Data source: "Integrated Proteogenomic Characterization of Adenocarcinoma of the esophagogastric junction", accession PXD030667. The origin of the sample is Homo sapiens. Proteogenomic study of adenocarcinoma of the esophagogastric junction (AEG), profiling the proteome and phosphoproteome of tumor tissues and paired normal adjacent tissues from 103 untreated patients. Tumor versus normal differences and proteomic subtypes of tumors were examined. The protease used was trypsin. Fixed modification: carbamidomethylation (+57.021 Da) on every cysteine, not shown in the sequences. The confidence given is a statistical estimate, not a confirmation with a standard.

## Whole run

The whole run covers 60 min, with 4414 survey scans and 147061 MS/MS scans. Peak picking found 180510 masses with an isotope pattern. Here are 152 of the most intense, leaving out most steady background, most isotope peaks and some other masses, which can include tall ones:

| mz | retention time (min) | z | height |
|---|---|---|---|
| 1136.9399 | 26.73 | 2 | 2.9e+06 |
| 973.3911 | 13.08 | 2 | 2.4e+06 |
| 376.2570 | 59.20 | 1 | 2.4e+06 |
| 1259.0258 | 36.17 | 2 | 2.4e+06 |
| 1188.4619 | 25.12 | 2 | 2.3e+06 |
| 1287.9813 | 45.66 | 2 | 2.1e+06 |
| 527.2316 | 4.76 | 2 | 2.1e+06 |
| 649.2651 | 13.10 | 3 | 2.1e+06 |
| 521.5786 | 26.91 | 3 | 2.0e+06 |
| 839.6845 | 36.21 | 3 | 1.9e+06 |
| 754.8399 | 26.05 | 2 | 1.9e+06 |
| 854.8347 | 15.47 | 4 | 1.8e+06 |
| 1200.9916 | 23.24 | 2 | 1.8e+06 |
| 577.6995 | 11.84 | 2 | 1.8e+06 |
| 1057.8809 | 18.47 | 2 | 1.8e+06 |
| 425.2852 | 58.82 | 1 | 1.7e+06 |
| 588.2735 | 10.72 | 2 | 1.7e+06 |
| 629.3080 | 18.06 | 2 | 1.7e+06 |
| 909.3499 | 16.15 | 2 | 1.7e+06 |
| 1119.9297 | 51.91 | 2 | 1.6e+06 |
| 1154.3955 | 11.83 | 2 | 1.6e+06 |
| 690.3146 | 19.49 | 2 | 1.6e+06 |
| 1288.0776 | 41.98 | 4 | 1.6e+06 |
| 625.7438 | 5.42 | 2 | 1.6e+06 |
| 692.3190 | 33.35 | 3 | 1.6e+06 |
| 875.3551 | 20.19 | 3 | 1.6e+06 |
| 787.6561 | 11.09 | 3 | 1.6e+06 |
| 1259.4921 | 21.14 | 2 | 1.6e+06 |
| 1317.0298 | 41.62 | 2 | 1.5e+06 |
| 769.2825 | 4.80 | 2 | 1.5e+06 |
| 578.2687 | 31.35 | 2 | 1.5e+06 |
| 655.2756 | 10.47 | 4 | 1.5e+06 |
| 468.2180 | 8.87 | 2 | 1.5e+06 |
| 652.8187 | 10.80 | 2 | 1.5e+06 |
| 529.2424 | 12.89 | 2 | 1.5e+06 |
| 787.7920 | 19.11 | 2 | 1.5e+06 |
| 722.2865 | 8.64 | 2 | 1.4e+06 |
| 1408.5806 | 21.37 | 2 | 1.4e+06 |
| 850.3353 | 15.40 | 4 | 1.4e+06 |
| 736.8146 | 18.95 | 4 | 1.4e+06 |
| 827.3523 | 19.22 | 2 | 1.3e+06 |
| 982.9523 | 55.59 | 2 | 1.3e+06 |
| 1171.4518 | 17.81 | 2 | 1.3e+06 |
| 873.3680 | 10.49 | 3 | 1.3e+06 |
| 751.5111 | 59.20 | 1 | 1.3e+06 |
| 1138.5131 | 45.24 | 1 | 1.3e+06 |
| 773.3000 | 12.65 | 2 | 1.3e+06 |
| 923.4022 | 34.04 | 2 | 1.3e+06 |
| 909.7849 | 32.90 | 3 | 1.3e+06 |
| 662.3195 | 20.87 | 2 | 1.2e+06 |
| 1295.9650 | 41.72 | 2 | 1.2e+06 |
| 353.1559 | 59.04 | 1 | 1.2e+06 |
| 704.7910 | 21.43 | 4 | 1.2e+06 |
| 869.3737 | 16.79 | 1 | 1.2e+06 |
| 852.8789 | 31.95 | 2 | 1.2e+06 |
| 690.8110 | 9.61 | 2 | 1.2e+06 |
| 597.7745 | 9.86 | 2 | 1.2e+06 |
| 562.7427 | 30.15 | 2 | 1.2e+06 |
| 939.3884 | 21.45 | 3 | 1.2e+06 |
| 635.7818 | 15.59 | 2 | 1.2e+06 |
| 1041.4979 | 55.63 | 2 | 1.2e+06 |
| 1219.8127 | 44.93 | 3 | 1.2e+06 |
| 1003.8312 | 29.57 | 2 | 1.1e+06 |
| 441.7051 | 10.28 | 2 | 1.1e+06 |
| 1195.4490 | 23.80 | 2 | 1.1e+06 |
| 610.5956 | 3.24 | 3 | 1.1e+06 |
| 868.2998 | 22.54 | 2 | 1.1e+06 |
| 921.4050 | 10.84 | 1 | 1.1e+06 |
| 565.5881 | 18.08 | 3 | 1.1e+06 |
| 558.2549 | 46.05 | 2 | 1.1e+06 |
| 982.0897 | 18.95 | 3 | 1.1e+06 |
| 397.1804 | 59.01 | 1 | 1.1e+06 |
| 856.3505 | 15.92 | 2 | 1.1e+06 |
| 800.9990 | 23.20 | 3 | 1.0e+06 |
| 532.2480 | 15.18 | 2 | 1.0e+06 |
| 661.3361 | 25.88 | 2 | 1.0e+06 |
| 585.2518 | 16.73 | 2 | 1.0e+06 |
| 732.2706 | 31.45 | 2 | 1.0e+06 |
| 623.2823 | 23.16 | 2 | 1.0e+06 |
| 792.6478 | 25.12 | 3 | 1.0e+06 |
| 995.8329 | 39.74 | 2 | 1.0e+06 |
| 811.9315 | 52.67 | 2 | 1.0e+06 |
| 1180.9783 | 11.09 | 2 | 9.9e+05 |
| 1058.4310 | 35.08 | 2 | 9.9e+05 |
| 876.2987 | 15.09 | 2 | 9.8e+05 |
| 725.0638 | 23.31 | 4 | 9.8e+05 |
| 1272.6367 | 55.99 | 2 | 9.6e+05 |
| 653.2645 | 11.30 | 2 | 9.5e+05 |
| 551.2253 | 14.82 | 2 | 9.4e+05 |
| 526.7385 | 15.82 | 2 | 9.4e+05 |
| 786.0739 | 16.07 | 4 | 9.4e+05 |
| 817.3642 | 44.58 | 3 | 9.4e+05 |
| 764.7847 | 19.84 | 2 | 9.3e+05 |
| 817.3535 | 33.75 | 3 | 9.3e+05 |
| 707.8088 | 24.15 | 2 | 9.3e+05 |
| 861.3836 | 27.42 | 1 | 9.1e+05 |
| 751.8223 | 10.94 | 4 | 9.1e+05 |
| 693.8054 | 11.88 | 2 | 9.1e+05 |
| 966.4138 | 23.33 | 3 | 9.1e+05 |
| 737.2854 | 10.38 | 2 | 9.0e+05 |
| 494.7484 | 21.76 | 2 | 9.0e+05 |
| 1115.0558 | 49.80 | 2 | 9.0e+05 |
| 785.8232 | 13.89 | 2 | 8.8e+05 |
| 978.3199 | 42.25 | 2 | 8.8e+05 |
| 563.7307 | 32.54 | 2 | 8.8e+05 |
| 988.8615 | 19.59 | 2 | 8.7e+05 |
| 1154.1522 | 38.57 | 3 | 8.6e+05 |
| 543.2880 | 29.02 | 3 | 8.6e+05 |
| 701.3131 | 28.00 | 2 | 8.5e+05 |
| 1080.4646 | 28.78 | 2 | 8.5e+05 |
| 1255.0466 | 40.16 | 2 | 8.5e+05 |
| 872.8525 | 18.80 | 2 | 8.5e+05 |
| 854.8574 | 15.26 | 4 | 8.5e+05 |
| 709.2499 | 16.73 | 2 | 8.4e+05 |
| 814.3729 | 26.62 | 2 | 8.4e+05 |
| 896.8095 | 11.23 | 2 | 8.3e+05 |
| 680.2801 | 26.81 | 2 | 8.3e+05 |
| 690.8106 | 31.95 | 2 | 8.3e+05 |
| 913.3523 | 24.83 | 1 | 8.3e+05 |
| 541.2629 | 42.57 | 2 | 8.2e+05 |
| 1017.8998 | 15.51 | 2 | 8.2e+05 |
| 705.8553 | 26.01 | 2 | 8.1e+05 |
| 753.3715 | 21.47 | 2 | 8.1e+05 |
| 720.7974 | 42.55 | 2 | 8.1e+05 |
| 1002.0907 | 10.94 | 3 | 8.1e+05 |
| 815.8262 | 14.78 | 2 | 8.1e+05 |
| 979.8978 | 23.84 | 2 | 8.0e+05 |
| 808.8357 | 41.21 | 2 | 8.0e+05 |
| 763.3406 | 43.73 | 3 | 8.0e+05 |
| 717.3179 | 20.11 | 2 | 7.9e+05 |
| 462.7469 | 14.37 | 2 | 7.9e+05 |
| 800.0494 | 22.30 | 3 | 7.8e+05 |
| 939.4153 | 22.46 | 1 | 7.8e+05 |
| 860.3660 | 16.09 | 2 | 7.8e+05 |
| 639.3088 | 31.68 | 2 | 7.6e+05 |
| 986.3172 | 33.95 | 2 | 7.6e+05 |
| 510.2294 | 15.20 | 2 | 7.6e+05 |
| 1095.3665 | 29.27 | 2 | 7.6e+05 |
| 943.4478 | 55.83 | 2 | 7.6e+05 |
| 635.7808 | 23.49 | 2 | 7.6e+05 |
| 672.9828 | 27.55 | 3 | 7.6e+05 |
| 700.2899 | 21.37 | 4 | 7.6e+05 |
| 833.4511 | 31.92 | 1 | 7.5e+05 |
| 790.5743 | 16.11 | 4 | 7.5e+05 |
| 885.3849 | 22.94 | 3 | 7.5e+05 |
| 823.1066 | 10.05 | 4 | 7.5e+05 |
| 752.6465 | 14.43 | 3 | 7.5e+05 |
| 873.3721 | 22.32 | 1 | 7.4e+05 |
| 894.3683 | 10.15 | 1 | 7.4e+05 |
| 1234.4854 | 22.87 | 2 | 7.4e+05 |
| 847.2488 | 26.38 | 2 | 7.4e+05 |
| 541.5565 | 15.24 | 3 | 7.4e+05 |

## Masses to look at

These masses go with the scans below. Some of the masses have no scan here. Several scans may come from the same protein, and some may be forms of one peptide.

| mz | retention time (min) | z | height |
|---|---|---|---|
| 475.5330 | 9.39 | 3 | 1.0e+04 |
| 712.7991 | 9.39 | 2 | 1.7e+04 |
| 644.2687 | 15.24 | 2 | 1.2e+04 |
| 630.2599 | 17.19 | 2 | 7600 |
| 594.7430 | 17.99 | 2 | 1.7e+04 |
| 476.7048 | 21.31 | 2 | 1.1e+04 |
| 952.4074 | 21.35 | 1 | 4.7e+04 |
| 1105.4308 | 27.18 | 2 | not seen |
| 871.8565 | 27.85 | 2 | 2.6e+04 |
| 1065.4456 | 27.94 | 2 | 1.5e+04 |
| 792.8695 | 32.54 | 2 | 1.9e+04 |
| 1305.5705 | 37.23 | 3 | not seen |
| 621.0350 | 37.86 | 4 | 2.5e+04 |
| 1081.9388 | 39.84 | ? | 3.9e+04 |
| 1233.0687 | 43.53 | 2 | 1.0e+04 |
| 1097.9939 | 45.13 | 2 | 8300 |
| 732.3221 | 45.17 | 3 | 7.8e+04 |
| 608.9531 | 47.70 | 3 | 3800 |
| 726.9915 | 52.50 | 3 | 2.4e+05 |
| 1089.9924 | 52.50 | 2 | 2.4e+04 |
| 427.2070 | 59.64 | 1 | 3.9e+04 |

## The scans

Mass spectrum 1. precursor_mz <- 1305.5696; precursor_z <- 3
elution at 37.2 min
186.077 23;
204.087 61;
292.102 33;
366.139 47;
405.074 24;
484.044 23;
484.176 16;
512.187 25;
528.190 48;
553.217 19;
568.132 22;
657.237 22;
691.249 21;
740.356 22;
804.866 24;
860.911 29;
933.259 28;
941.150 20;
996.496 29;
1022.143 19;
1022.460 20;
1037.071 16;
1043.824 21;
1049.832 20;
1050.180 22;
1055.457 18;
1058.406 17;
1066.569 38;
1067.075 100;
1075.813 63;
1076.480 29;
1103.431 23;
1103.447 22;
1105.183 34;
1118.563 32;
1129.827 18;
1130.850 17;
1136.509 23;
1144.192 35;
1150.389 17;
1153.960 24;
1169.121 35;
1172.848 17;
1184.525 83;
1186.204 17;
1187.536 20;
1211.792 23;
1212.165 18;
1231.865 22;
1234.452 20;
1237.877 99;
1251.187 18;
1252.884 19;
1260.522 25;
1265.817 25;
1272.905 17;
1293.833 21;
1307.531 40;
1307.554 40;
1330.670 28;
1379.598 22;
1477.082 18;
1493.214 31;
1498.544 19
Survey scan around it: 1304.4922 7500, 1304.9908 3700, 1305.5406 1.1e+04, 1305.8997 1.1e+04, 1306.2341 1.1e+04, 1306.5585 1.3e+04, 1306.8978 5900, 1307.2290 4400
Putative peptide: none found

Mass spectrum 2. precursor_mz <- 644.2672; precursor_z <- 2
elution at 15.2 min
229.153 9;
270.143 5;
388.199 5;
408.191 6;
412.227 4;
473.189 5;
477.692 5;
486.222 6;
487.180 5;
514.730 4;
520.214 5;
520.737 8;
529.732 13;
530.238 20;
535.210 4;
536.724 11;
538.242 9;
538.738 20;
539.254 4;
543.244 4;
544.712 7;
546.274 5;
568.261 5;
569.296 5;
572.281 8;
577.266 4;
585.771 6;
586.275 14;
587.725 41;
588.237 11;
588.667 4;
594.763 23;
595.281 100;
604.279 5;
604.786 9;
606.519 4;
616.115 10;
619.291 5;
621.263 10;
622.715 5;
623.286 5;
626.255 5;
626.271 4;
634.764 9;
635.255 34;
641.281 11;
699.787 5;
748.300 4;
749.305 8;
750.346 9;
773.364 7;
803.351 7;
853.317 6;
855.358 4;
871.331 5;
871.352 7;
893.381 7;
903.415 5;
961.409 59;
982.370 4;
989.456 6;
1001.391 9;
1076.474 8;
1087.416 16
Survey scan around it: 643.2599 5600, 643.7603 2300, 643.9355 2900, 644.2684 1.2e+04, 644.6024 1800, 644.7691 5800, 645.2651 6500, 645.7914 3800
Putative peptide: LSSESHHGGS[Phospho]PI (95%)
Source protein: YTH domain-containing protein 1 (YTHDC1, Q96MU7)
Ion assignments:
595.281: prec-H3PO4++
961.409: b10-H3PO4
587.725: y11++
635.255: prec-H2O++
538.738: y11-H3PO4++
1087.416: y10
529.732: b11-H3PO4++
641.281: b6
229.153: y2
1076.474: y11-H3PO4
871.352: y8
773.364: y8-H3PO4
486.222: b5-H2O
853.317: y8-H2O
270.143: b3-H2O
535.210: y10-H2O++
982.370: y9-H2O

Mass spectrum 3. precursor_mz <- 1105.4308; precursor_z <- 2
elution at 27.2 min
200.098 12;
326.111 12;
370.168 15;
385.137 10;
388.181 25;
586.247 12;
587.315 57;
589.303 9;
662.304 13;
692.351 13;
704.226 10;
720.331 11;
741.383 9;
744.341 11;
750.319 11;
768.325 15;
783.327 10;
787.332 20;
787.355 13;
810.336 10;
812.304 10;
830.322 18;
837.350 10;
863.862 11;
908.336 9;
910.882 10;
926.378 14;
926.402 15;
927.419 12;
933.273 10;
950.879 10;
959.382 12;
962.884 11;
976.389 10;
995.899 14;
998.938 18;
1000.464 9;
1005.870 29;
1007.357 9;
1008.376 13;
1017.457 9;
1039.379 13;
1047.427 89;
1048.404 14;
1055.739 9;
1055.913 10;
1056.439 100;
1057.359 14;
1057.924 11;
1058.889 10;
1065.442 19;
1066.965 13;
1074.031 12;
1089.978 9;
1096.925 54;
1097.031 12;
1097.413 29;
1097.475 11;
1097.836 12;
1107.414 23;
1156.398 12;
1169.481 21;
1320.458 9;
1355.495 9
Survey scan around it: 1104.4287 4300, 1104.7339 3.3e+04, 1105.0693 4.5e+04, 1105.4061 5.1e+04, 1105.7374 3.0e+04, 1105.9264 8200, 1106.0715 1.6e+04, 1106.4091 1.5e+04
Putative peptide: DGSKS[Phospho]EDELDQAST[Phospho]PTDVR (90%)
Source protein: G1/S-specific cyclin-D2 (CCND2, P30279)
Ion assignments:
1056.439: prec-H3PO4++
587.315: y5
388.181: b4
1169.481: y10
830.322: b8-H3PO4
926.402: y8
768.325: y6
370.168: b4-H2O
1156.398: b10
586.247: b6-H3PO4
750.319: y6-H2O
837.350: y7-H2O
1355.495: b12

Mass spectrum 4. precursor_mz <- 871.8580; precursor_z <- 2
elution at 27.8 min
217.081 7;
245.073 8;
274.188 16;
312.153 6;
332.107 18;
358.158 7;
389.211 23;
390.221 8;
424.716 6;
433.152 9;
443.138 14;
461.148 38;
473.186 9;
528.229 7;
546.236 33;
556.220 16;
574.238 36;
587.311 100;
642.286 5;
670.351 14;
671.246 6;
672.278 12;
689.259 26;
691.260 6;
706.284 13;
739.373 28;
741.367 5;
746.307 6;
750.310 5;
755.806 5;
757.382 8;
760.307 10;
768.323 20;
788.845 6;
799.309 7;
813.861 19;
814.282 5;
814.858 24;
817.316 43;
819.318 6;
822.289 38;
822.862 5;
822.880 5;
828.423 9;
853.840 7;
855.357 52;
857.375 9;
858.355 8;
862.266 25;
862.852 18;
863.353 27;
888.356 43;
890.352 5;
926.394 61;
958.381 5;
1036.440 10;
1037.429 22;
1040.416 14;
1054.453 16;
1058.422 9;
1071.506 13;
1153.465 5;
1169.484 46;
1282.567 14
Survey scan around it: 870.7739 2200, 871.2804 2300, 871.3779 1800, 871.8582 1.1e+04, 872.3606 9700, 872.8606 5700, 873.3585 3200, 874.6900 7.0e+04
Compared with scan 3, this peptide measures about 467.15 Da lighter. Recurring here: that scan's y5, y6, y8 and y10. Moved by the same mass: scan 3's b10 to 689.259 (b6 here), b12 to 888.356 (b8 here).
Putative peptide: SEDELDQAST[Phospho]PTDVR (98%)
Source protein: G1/S-specific cyclin-D2 (CCND2, P30279)
Ion assignments:
587.311: y5
926.394: y8
855.357: y7
1169.484: y10
888.356: b8
817.316: b7
461.148: b4
574.238: b5
546.236: a5
863.353: prec-NH3++
689.259: b6
389.211: y3
1037.429: y9-NH3
768.323: y6
332.107: b3
862.852: prec-H2O++
556.220: b5-H2O
1054.453: y9
274.188: y2
443.138: b4-H2O
670.351: y6-H3PO4
1282.567: y11
1071.506: y10-H3PO4
1036.440: y9-H2O
1058.422: b10-H3PO4
473.186: internal DELD
433.152: a4
828.423: y8-H3PO4
757.382: y7-H3PO4
217.081: b2
358.158: internal DEL
799.309: b7-H2O
671.246: b6-H2O
822.862: prec-H3PO4++
750.310: y6-H2O

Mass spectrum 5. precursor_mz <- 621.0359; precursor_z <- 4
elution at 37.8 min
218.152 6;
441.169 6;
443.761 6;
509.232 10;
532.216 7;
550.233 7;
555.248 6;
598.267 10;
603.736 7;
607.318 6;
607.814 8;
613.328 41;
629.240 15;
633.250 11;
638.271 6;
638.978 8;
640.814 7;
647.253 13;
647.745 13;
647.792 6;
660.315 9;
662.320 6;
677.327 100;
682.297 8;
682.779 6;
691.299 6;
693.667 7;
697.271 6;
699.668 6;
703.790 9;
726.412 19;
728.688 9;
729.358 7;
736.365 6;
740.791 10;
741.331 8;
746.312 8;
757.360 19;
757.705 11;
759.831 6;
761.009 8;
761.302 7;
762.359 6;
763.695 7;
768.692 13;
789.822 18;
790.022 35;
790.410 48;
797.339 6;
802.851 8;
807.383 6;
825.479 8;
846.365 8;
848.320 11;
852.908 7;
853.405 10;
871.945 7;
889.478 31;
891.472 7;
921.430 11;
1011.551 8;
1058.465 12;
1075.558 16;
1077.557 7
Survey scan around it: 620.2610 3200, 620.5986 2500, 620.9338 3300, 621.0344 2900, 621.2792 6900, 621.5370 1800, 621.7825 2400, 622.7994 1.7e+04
Putative peptide: LSSESHHGGS[Phospho]PIHWVLPAGM[Oxidation]SAK (70%); else LS[Phospho]SESHHGGSPIHWVLPAGM[Oxidation]SAK (5%); else LSSES[Phospho]HHGGSPIHWVLPAGM[Oxidation]SAK (5%); else another sequence or form (20%)
Localization is not certain.
Source protein: YTH domain-containing protein 1 (YTHDC1, Q96MU7)
Ion assignments (best match):
677.327: y7
790.410: y8
613.328: y7-CH4SO
790.022: y22+++
889.478: y9
726.412: y8-CH4SO
1075.558: y10
1058.465: b11-H3PO4
509.232: y5
703.790: b13++
761.009: y21+++
846.365: b15++
825.479: y9-CH4SO
871.945: y17-H3PO4++
441.169: internal SESH
218.152: y2

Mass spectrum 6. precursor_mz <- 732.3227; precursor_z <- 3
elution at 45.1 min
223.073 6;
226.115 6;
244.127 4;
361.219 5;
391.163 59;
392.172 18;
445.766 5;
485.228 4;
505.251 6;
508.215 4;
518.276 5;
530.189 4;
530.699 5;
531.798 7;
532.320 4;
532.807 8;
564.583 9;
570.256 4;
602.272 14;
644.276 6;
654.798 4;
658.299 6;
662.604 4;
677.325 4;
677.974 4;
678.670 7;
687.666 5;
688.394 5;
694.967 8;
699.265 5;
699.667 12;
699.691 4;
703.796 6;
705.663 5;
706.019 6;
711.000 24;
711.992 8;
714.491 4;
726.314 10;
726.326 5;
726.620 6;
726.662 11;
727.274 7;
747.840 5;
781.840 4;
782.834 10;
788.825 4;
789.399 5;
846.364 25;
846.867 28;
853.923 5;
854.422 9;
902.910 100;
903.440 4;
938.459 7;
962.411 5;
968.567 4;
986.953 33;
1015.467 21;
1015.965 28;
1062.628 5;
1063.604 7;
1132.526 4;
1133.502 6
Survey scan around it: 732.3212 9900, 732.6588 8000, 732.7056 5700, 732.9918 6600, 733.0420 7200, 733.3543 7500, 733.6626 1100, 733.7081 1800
Putative peptide: LSSES[Phospho]HHGGSPIHWVLPAGM[Oxidation] (25%); else LS[Phospho]SESHHGGSPIHWVLPAGM[Oxidation] (20%); else LSS[Phospho]ESHHGGSPIHWVLPAGM[Oxidation] (20%); else LSSESHHGGS[Phospho]PIHWVLPAGM[Oxidation] (20%); else another sequence or form (15%)
Localization is not certain.
Source protein: YTH domain-containing protein 1 (YTHDC1, Q96MU7)
Ion assignments (best match):
902.910: b16++
391.163: y4
986.953: b18++
1015.965: b19++ isotope
846.867: b15++ isotope
846.364: b15++
1015.467: b19++
699.667: prec-H3PO4+++
726.662: prec-NH3+++
854.422: b16-H3PO4++ isotope
703.796: b13++
223.073: y2
853.923: b16-H3PO4++
789.399: y7
726.326: prec-H2O+++
747.840: b14-H3PO4++
530.189: b10++
654.798: b13-H3PO4++

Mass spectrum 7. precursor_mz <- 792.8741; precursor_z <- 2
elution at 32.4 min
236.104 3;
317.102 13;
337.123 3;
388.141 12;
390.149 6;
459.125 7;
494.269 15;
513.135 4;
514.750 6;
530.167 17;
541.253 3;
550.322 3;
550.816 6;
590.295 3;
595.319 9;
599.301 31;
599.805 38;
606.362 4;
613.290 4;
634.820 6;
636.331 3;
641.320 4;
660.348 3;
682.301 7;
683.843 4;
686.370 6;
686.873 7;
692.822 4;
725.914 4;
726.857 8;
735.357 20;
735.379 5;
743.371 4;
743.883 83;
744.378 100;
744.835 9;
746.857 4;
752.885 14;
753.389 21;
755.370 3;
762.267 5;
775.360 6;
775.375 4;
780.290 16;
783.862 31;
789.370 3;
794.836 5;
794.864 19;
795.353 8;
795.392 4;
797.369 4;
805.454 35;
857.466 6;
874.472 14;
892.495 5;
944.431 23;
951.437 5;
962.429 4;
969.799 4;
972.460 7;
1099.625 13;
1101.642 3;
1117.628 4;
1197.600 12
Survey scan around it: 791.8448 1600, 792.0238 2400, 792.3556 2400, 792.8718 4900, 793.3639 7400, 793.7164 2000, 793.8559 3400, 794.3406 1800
Putative peptide: DSNAPKS[Phospho]PLTGYVR (99%)
Source protein: High mobility group protein 20A (HMG20A, Q9NP66)
Ion assignments:
744.378: prec-H3PO4++ isotope
743.883: prec-H3PO4++
599.805: y10++ isotope
805.454: y7
599.301: y10++
783.862: prec-H2O++
735.357: y13++
780.290: b7
494.269: y4
874.472: y8-H3PO4
1099.625: y10-H3PO4
1197.600: y10
388.141: b4
595.319: y5
686.873: y13-H3PO4++ isotope
972.460: y8
686.370: y13-H3PO4++
634.820: y11++
613.290: b6
590.295: y10-H2O++

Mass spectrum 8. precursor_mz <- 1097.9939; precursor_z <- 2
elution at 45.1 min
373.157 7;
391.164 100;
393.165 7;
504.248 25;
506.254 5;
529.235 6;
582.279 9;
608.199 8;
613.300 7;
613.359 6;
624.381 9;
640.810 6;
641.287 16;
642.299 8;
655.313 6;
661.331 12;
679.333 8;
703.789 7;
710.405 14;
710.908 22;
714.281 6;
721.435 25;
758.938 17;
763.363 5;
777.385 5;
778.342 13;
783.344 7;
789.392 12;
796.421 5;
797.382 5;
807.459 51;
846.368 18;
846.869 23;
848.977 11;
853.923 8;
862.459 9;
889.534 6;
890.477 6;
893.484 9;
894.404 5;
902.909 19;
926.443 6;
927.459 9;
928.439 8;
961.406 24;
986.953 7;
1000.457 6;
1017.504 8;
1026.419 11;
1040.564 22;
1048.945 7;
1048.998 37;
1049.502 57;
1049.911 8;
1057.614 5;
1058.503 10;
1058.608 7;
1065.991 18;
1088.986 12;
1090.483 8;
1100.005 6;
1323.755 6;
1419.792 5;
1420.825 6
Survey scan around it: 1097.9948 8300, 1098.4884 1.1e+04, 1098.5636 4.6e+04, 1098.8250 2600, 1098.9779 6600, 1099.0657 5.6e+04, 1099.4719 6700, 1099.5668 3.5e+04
Putative peptide: LSSESHHGGS[Phospho]PIHWVLPAGM[Oxidation] (85%); else another sequence or form (15%)
Source protein: YTH domain-containing protein 1 (YTHDC1, Q96MU7)
Ion assignments:
391.164: y4
1049.502: prec-H3PO4++ isotope
1048.998: prec-H3PO4++
504.248: y5
961.406: b10-H3PO4
846.869: b15++ isotope
902.909: b16++
1065.991: prec-CH4SO++
846.368: b15++
641.287: b6
778.342: b7
789.392: y7
1088.986: prec-H2O++
862.459: y8-CH4SO
853.923: b16-H3PO4++
986.953: b18++
703.789: b13++
926.443: y8
797.382: b15-H3PO4++

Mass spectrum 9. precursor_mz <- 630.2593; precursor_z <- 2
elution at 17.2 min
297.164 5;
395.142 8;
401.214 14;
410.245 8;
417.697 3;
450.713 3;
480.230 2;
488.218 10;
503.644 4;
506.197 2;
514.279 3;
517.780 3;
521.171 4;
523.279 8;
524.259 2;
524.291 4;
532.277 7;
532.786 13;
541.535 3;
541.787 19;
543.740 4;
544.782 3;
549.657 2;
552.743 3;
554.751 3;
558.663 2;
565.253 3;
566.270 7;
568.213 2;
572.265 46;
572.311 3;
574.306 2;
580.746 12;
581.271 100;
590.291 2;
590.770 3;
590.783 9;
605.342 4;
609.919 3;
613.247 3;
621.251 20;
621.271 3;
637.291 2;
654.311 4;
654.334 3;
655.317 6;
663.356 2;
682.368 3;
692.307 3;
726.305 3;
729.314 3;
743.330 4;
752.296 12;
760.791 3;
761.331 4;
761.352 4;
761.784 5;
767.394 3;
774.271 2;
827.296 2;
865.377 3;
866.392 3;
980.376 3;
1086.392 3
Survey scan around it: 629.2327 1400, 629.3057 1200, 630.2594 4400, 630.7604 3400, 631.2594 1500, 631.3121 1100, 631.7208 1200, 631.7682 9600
Putative peptide: ARS[Phospho]LPSS[Phospho]PER (90%)
Source protein: Protein phosphatase 1 regulatory subunit 3D (PPP1R3D, O95685)
Ion assignments:
581.271: prec-H3PO4++
621.251: prec-H2O++
401.214: y3
752.296: y6
395.142: b3
410.245: b4-H3PO4
297.164: b3-H3PO4
654.311: y6-H3PO4
761.331: b7-H3PO4
692.307: b6
865.377: y7
767.394: y7-H3PO4
568.213: y4

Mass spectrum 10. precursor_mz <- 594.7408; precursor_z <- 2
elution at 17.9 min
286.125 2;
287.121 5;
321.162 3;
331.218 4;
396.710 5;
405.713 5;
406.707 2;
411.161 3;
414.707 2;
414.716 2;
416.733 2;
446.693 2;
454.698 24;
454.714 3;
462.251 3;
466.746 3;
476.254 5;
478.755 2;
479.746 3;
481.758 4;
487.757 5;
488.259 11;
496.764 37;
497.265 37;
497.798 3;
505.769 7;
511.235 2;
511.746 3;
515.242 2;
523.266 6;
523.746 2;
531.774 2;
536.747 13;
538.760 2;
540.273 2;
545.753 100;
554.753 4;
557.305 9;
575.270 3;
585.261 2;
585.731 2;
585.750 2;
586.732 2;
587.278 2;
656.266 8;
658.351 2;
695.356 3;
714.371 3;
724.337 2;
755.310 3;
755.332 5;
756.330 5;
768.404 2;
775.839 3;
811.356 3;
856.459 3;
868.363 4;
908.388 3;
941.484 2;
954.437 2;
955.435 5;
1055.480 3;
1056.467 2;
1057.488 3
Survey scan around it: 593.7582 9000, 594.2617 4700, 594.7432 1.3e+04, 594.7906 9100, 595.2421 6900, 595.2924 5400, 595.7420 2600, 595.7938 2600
Putative peptide: S[Phospho]LPSS[Phospho]PERR (80%); else S[Phospho]LPS[Phospho]SPERR (20%)
Localization is not certain.
Source protein: Protein phosphatase 1 regulatory subunit 3D (PPP1R3D, O95685)
Ion assignments (best match):
545.753: prec-H3PO4++
454.698: y7++
557.305: y4
405.713: y7-H3PO4++
331.218: y2
908.388: y7
462.251: y8-H3PO4++
811.356: y6
511.235: y8++
540.273: y4-NH3
585.731: prec-H2O++

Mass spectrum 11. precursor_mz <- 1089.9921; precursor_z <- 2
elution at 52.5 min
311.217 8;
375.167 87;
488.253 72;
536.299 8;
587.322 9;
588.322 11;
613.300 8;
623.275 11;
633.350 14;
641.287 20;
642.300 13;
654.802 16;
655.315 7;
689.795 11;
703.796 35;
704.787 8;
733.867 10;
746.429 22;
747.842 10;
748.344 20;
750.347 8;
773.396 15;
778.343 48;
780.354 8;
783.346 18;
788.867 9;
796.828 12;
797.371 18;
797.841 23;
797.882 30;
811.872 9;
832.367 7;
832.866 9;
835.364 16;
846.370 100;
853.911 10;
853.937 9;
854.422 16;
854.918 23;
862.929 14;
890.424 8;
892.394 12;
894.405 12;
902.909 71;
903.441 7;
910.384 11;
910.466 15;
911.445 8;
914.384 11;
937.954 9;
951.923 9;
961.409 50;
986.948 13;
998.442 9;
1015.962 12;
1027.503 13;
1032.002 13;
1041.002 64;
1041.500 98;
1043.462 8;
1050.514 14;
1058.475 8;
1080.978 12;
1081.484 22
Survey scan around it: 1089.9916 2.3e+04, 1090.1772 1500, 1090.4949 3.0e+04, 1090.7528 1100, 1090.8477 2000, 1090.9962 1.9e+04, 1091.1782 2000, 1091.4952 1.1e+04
Against scan 8, this peptide measures about 16.00 Da lighter. Recurring here: scan 8's b6, b7, b13++, b15++, b16++ and b18++. Moved by the same mass: scan 8's y4 to 375.167, y5 to 488.253, y7 to 773.396.
Putative peptide: LSSESHHGGS[Phospho]PIHWVLPAGM (99%)
Source protein: YTH domain-containing protein 1 (YTHDC1, Q96MU7)
Ion assignments:
846.370: b15++
1041.500: prec-H3PO4++ isotope
375.167: y4
488.253: y5
902.909: b16++
1041.002: prec-H3PO4++
961.409: b10-H3PO4
778.343: b7
703.796: b13++
746.429: internal PIHWVL
1081.484: prec-NH3++
641.287: b6
797.371: b15-H3PO4++
654.802: b13-H3PO4++
835.364: b8
773.396: y7
910.466: y8
633.350: internal PIHWV
986.948: b18++
892.394: b9
1080.978: prec-H2O++
796.828: b14++
623.275: b6-H2O
747.842: b14-H3PO4++
853.911: b16-H3PO4++
937.954: b18-H3PO4++
587.322: y6
536.299: internal IHWV
1058.475: b11-H3PO4
750.347: a7

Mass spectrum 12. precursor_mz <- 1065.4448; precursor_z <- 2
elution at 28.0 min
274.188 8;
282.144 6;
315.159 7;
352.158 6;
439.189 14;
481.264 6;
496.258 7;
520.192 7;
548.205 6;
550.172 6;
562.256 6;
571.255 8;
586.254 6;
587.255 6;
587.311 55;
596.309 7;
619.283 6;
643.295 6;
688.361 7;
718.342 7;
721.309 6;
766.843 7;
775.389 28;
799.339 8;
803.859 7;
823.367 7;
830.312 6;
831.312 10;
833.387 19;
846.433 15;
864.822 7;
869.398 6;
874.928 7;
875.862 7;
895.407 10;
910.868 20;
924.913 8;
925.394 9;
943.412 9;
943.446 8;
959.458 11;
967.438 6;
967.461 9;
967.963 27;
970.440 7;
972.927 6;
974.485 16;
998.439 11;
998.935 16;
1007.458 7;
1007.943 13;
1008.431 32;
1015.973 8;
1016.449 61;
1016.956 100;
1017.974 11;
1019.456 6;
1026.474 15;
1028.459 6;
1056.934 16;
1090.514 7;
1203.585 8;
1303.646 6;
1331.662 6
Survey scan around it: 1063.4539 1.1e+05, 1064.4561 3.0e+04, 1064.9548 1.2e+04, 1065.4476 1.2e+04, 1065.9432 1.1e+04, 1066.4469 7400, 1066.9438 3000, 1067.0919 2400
Relative to scan 3, this peptide measures about 79.97 Da lighter. The peaks in common include scan 3's y5. Shifted by that mass: that scan's y6 to 688.361, y8 to 846.433.
Putative peptide: DGSKS[Phospho]EDELDQASTPTDVR (75%); else DGS[Phospho]KSEDELDQASTPTDVR (25%)
Localization is not certain.
Source protein: G1/S-specific cyclin-D2 (CCND2, P30279)
Ion assignments (best match):
1016.956: prec-H3PO4++ isotope
1016.449: prec-H3PO4++
587.311: y5
775.389: y7
974.485: y9
1056.934: prec-NH3++
998.935: y18-H2O++
846.433: y8
1007.943: y18++
943.412: b9-H3PO4
274.188: y2
688.361: y6
830.312: b8-H3PO4
1331.662: y12
586.254: b6-H3PO4

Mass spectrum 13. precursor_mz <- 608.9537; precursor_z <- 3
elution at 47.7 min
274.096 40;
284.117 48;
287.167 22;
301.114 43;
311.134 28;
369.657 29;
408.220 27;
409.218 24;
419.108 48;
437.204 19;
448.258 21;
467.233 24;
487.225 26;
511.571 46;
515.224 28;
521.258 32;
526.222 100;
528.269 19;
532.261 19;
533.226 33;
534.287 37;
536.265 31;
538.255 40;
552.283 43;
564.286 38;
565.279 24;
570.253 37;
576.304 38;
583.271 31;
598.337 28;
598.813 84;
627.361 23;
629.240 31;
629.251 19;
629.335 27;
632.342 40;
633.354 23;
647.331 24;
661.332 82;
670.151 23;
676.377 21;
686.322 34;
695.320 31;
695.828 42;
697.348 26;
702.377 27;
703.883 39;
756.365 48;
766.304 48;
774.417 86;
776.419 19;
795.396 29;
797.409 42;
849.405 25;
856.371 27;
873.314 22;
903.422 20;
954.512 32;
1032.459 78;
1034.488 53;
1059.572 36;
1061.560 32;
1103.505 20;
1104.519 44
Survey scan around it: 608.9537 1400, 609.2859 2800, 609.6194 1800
Putative peptide: HGGS[Phospho]PIHWVLPAGMSAK (80%); else another sequence or form (20%)
Source protein: YTH domain-containing protein 1 (YTHDC1, Q96MU7), if the peptide is right
Ion assignments:
526.222: b9++
774.417: y8
598.813: y11++
661.332: y7
766.304: b7
419.108: b4
695.828: b13++ isotope
703.883: y13++
576.304: prec-H3PO4+++
564.286: y6
1059.572: y10
686.322: b13-H2O++
695.320: b13++
629.240: b6
515.224: internal PAGMSA
633.354: internal PIHWV
287.167: y3-H2O

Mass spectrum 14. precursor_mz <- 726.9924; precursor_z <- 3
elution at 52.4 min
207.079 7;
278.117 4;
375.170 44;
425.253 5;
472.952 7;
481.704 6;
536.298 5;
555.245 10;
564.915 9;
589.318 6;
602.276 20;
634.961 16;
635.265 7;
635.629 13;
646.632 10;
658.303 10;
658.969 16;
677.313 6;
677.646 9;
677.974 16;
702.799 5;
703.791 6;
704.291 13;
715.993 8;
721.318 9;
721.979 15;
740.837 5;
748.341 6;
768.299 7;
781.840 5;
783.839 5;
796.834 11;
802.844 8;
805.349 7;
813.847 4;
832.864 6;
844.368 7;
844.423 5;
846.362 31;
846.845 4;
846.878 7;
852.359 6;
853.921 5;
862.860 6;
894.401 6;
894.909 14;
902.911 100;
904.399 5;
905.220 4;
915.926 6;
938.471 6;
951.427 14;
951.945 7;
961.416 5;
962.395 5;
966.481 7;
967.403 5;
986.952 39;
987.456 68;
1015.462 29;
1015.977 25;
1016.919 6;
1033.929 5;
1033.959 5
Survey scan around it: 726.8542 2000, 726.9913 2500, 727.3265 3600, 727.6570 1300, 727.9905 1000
The same neutral mass as scan 11, in a different charge state and at about the same time. Recurring here: that scan's b13++, b14++, b15++, b16++, b18++ and y4.
Putative peptide: LSSESHHGGS[Phospho]PIHWVLPAGM (65%); else LSSES[Phospho]HHGGSPIHWVLPAGM (10%); else LS[Phospho]SESHHGGSPIHWVLPAGM (10%); else LSS[Phospho]ESHHGGSPIHWVLPAGM (10%)
Localization is not certain.
Source protein: YTH domain-containing protein 1 (YTHDC1, Q96MU7)
Ion assignments (best match):
902.911: b16++
987.456: b18++ isotope
375.170: y4
986.952: b18++
846.362: b15++
1015.462: b19++
951.427: b17++
796.834: b14++
721.318: prec-NH3+++
635.265: b12++
966.481: b19-H3PO4++
207.079: y2
703.791: b13++
853.921: b16-H3PO4++
961.416: b10-H3PO4
536.298: internal IHWV
278.117: y3

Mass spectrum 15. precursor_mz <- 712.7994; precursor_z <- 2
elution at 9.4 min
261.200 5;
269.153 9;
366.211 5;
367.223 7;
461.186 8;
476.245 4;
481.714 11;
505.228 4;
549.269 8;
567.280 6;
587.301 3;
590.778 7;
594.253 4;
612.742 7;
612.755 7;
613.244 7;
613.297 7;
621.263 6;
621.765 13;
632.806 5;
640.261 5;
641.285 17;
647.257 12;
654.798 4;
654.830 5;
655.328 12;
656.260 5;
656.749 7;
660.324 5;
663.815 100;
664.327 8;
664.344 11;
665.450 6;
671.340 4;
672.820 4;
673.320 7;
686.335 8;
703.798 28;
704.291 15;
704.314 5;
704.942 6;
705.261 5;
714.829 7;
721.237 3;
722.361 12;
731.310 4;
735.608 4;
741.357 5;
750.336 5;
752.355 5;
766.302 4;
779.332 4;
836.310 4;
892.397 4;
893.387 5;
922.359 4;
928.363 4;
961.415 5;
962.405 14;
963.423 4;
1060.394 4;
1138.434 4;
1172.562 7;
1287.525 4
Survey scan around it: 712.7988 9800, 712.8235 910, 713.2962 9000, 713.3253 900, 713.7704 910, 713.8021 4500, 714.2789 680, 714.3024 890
Relative to scan 2, this peptide measures about 137.06 Da heavier. Recurring here: that scan's b6. Moved by the same mass, divided by the ion's charge: scan 2's y2 to 366.211 (y3 here), y11++ to 656.260 (y12++ here).
Putative peptide: LSSESHHGGS[Phospho]PIH (99%)
Source protein: YTH domain-containing protein 1 (YTHDC1, Q96MU7)
Ion assignments:
663.815: prec-H3PO4++
703.798: prec-H2O++
641.285: b6
704.291: prec-NH3++
647.257: y6
461.186: y8++
549.269: y6-H3PO4
686.335: y7-H3PO4
613.244: y11++ isotope
613.297: a6
612.742: y11++
961.415: b10-H3PO4
656.260: y12++
366.211: y3
766.302: y7-H2O
1138.434: b11-H2O
892.397: b9

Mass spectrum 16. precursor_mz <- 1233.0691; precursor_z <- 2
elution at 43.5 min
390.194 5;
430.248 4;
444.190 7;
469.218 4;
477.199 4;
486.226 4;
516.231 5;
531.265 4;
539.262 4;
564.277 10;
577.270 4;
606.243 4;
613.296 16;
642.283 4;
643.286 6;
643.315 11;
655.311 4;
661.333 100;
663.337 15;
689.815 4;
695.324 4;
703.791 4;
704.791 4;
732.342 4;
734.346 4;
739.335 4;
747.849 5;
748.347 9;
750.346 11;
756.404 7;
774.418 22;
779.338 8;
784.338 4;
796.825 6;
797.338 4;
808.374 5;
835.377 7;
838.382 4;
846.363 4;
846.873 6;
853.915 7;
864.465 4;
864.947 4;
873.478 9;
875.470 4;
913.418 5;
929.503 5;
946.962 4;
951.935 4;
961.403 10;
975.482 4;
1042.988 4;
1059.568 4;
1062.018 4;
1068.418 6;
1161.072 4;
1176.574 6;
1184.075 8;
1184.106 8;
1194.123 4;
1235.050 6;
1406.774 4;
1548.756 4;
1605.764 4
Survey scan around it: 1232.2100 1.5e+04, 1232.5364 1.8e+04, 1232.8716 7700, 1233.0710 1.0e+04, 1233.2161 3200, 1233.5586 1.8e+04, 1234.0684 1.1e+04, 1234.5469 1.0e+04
Against scan 11, the neutral mass is about 286.15 Da heavier. Recurring here: that scan's b8, b13++, b14++ and b15++. Shifted by that mass: scan 11's y4 to 661.333 (y7 here), y5 to 774.418 (y8 here), y6 to 873.478 (y9 here), y7 to 1059.568 (y10 here).
Putative peptide: LSSESHHGGS[Phospho]PIHWVLPAGMSAK (80%); else another sequence or form (20%)
Source protein: YTH domain-containing protein 1 (YTHDC1, Q96MU7), if the peptide is right
Ion assignments:
661.333: y7
774.418: y8
643.315: y7-H2O
564.277: y6
961.403: b10-H3PO4
873.478: y9
1184.075: prec-H3PO4++
835.377: b8
756.404: y8-H2O
853.915: b16-H3PO4++
444.190: internal PAGMS
796.825: b14++
747.849: b14-H3PO4++
1406.774: y13
1059.568: y10
486.226: b5-H2O
846.363: b15++
703.791: b13++

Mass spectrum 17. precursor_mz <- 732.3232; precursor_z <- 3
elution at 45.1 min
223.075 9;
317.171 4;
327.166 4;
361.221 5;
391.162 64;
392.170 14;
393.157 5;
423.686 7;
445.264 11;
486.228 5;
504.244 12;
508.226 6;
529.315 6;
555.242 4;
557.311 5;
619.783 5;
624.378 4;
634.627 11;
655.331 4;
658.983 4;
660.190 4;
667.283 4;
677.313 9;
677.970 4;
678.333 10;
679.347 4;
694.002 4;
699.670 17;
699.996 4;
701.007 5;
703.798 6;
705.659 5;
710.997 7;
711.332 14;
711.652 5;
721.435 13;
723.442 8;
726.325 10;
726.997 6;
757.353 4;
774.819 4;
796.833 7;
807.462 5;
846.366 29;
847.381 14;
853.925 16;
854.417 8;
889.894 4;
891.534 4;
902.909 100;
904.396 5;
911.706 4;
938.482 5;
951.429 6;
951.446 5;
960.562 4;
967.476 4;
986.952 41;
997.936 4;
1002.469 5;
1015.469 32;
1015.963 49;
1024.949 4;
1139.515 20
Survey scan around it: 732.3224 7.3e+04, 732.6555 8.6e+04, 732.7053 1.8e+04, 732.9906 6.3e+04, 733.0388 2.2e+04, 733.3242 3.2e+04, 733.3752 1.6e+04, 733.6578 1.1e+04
Same neutral mass as scan 8, in a different charge state and at about the same time. Recurring here: that scan's b13++, b15++, b16++, b18++, y4 and y5.
Putative peptide: LSSESHHGGS[Phospho]PIHWVLPAGM[Oxidation] (50%); else LSSES[Phospho]HHGGSPIHWVLPAGM[Oxidation] (30%); else LSS[Phospho]ESHHGGSPIHWVLPAGM[Oxidation] (5%); else another sequence or form (15%)
Localization is not certain.
Source protein: YTH domain-containing protein 1 (YTHDC1, Q96MU7)
Ion assignments (best match):
902.909: b16++
391.162: y4
1015.963: b19++ isotope
986.952: b18++
1015.469: b19++
846.366: b15++
699.670: prec-H3PO4+++
853.925: b16-H3PO4++
711.332: prec-CH4SO+++ isotope
504.244: y5
726.325: prec-H2O+++
223.075: y2
796.833: b14++
710.997: prec-CH4SO+++
703.798: b13++
486.228: b5-H2O
951.446: b17++
997.936: y18++
327.166: y4-CH4SO
889.894: y16++

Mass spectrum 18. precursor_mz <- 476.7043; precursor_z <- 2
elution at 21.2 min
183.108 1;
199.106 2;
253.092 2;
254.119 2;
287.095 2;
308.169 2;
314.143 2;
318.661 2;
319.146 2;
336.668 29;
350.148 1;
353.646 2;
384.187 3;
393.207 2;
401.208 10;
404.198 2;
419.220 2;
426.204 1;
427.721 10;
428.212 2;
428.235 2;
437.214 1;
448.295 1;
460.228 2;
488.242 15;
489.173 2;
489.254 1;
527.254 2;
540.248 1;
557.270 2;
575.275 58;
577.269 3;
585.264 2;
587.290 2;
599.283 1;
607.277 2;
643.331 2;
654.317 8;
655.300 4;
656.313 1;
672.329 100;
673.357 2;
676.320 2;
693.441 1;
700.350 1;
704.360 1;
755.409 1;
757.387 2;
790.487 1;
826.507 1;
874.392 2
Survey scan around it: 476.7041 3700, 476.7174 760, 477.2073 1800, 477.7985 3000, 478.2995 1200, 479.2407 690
Putative peptide: S[Phospho]LPSSPER (99%)
Source protein: Protein phosphatase 1 regulatory subunit 3D (PPP1R3D, O95685)
Ion assignments:
672.329: y6
575.275: y5
336.668: y6++
488.242: y4
427.721: prec-H3PO4++
401.208: y3
654.317: y6-H2O
655.300: y6-NH3
384.187: y3-NH3
253.092: a2
393.207: y7++
557.270: y5-H2O
183.108: b2-H3PO4
350.148: a3

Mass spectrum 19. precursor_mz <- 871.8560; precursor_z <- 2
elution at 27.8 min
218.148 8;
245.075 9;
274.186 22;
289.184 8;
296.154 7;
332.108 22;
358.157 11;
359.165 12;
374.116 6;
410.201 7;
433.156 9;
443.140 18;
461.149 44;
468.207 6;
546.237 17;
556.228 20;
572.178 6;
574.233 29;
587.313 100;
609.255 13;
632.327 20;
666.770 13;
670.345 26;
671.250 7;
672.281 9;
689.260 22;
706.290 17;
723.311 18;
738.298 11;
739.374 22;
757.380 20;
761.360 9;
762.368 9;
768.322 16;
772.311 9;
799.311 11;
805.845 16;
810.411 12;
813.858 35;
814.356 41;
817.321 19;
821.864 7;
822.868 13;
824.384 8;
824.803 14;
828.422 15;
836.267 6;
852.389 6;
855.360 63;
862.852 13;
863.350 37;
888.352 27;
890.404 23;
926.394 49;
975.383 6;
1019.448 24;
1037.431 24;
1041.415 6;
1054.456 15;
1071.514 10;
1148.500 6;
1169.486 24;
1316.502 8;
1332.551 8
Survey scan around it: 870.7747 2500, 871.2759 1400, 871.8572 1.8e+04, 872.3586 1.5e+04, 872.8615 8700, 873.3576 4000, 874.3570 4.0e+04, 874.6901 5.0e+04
Same precursor as scan 4 and at about the same time. The peaks in common include scan 4's b8, y2, y5, y6, y7, y8, y9 and y10.
Putative peptide: SEDELDQAST[Phospho]PTDVR (98%)
Source protein: G1/S-specific cyclin-D2 (CCND2, P30279)
Ion assignments:
587.313: y5
855.360: y7
926.394: y8
461.149: b4
863.350: prec-NH3++
574.233: b5
888.352: b8
670.345: y6-H3PO4
1169.486: y10
1037.431: y9-NH3
689.260: b6
332.108: b3
274.186: y2
556.228: b5-H2O
757.380: y7-H3PO4
817.321: b7
443.140: b4-H2O
546.237: a5
768.322: y6
828.422: y8-H3PO4
1054.456: y9
862.852: prec-H2O++
822.868: prec-H3PO4++
358.157: internal DEL
799.311: b7-H2O
1071.514: y10-H3PO4
433.156: a4
245.075: internal ED
671.250: b6-H2O
975.383: b9
374.116: internal EDE

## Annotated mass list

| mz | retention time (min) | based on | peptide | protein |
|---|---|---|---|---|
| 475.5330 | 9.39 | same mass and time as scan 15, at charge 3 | LSSESHHGGS[Phospho]PIH | YTHDC1 |
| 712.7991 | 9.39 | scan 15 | LSSESHHGGS[Phospho]PIH | YTHDC1 |
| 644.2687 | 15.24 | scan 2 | LSSESHHGGS[Phospho]PI | YTHDC1 |
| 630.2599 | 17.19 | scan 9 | ARS[Phospho]LPSS[Phospho]PER | PPP1R3D |
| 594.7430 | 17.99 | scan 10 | S[Phospho]LPSS[Phospho]PERR (site uncertain) | PPP1R3D |
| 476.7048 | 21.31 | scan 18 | S[Phospho]LPSSPER | PPP1R3D |
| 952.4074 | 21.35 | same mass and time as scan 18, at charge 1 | S[Phospho]LPSSPER | PPP1R3D |
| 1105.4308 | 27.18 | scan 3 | DGSKS[Phospho]EDELDQAST[Phospho]PTDVR | CCND2 |
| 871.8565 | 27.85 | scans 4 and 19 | SEDELDQAST[Phospho]PTDVR | CCND2 |
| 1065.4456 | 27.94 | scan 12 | DGSKS[Phospho]EDELDQASTPTDVR (site uncertain) | CCND2 |
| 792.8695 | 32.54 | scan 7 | DSNAPKS[Phospho]PLTGYVR | HMG20A |
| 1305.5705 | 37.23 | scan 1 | unassigned | - |
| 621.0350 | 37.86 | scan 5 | LSSESHHGGS[Phospho]PIHWVLPAGM[Oxidation]SAK (site uncertain) | YTHDC1 |
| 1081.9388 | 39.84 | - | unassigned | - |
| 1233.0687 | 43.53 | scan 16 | LSSESHHGGS[Phospho]PIHWVLPAGMSAK (uncertain) | YTHDC1, if the peptide is right |
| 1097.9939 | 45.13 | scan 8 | LSSESHHGGS[Phospho]PIHWVLPAGM[Oxidation] | YTHDC1 |
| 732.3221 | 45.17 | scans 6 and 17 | LSSESHHGGS[Phospho]PIHWVLPAGM[Oxidation] (site uncertain) | YTHDC1 |
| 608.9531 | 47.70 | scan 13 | HGGS[Phospho]PIHWVLPAGMSAK (uncertain) | YTHDC1, if the peptide is right |
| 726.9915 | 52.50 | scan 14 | LSSESHHGGS[Phospho]PIHWVLPAGM (site uncertain) | YTHDC1 |
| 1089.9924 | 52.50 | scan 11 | LSSESHHGGS[Phospho]PIHWVLPAGM | YTHDC1 |
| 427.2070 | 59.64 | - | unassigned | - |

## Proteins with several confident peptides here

- Scans 2, 5, 6, 8, 11, 14, 15 and 17: 4 peptides of YTH domain-containing protein 1 (YTHDC1, Q96MU7). These scans cover residues 415-437 of its 727 residues. Scans 13 and 16 may belong here too.
- Scans 3, 4, 12 and 19: 2 peptides of G1/S-specific cyclin-D2 (CCND2, P30279). These scans cover residues 267-285 of its 289 residues.
- Scans 9, 10 and 18: 3 peptides of Protein phosphatase 1 regulatory subunit 3D (PPP1R3D, O95685). These scans cover residues 72-82 of its 299 residues.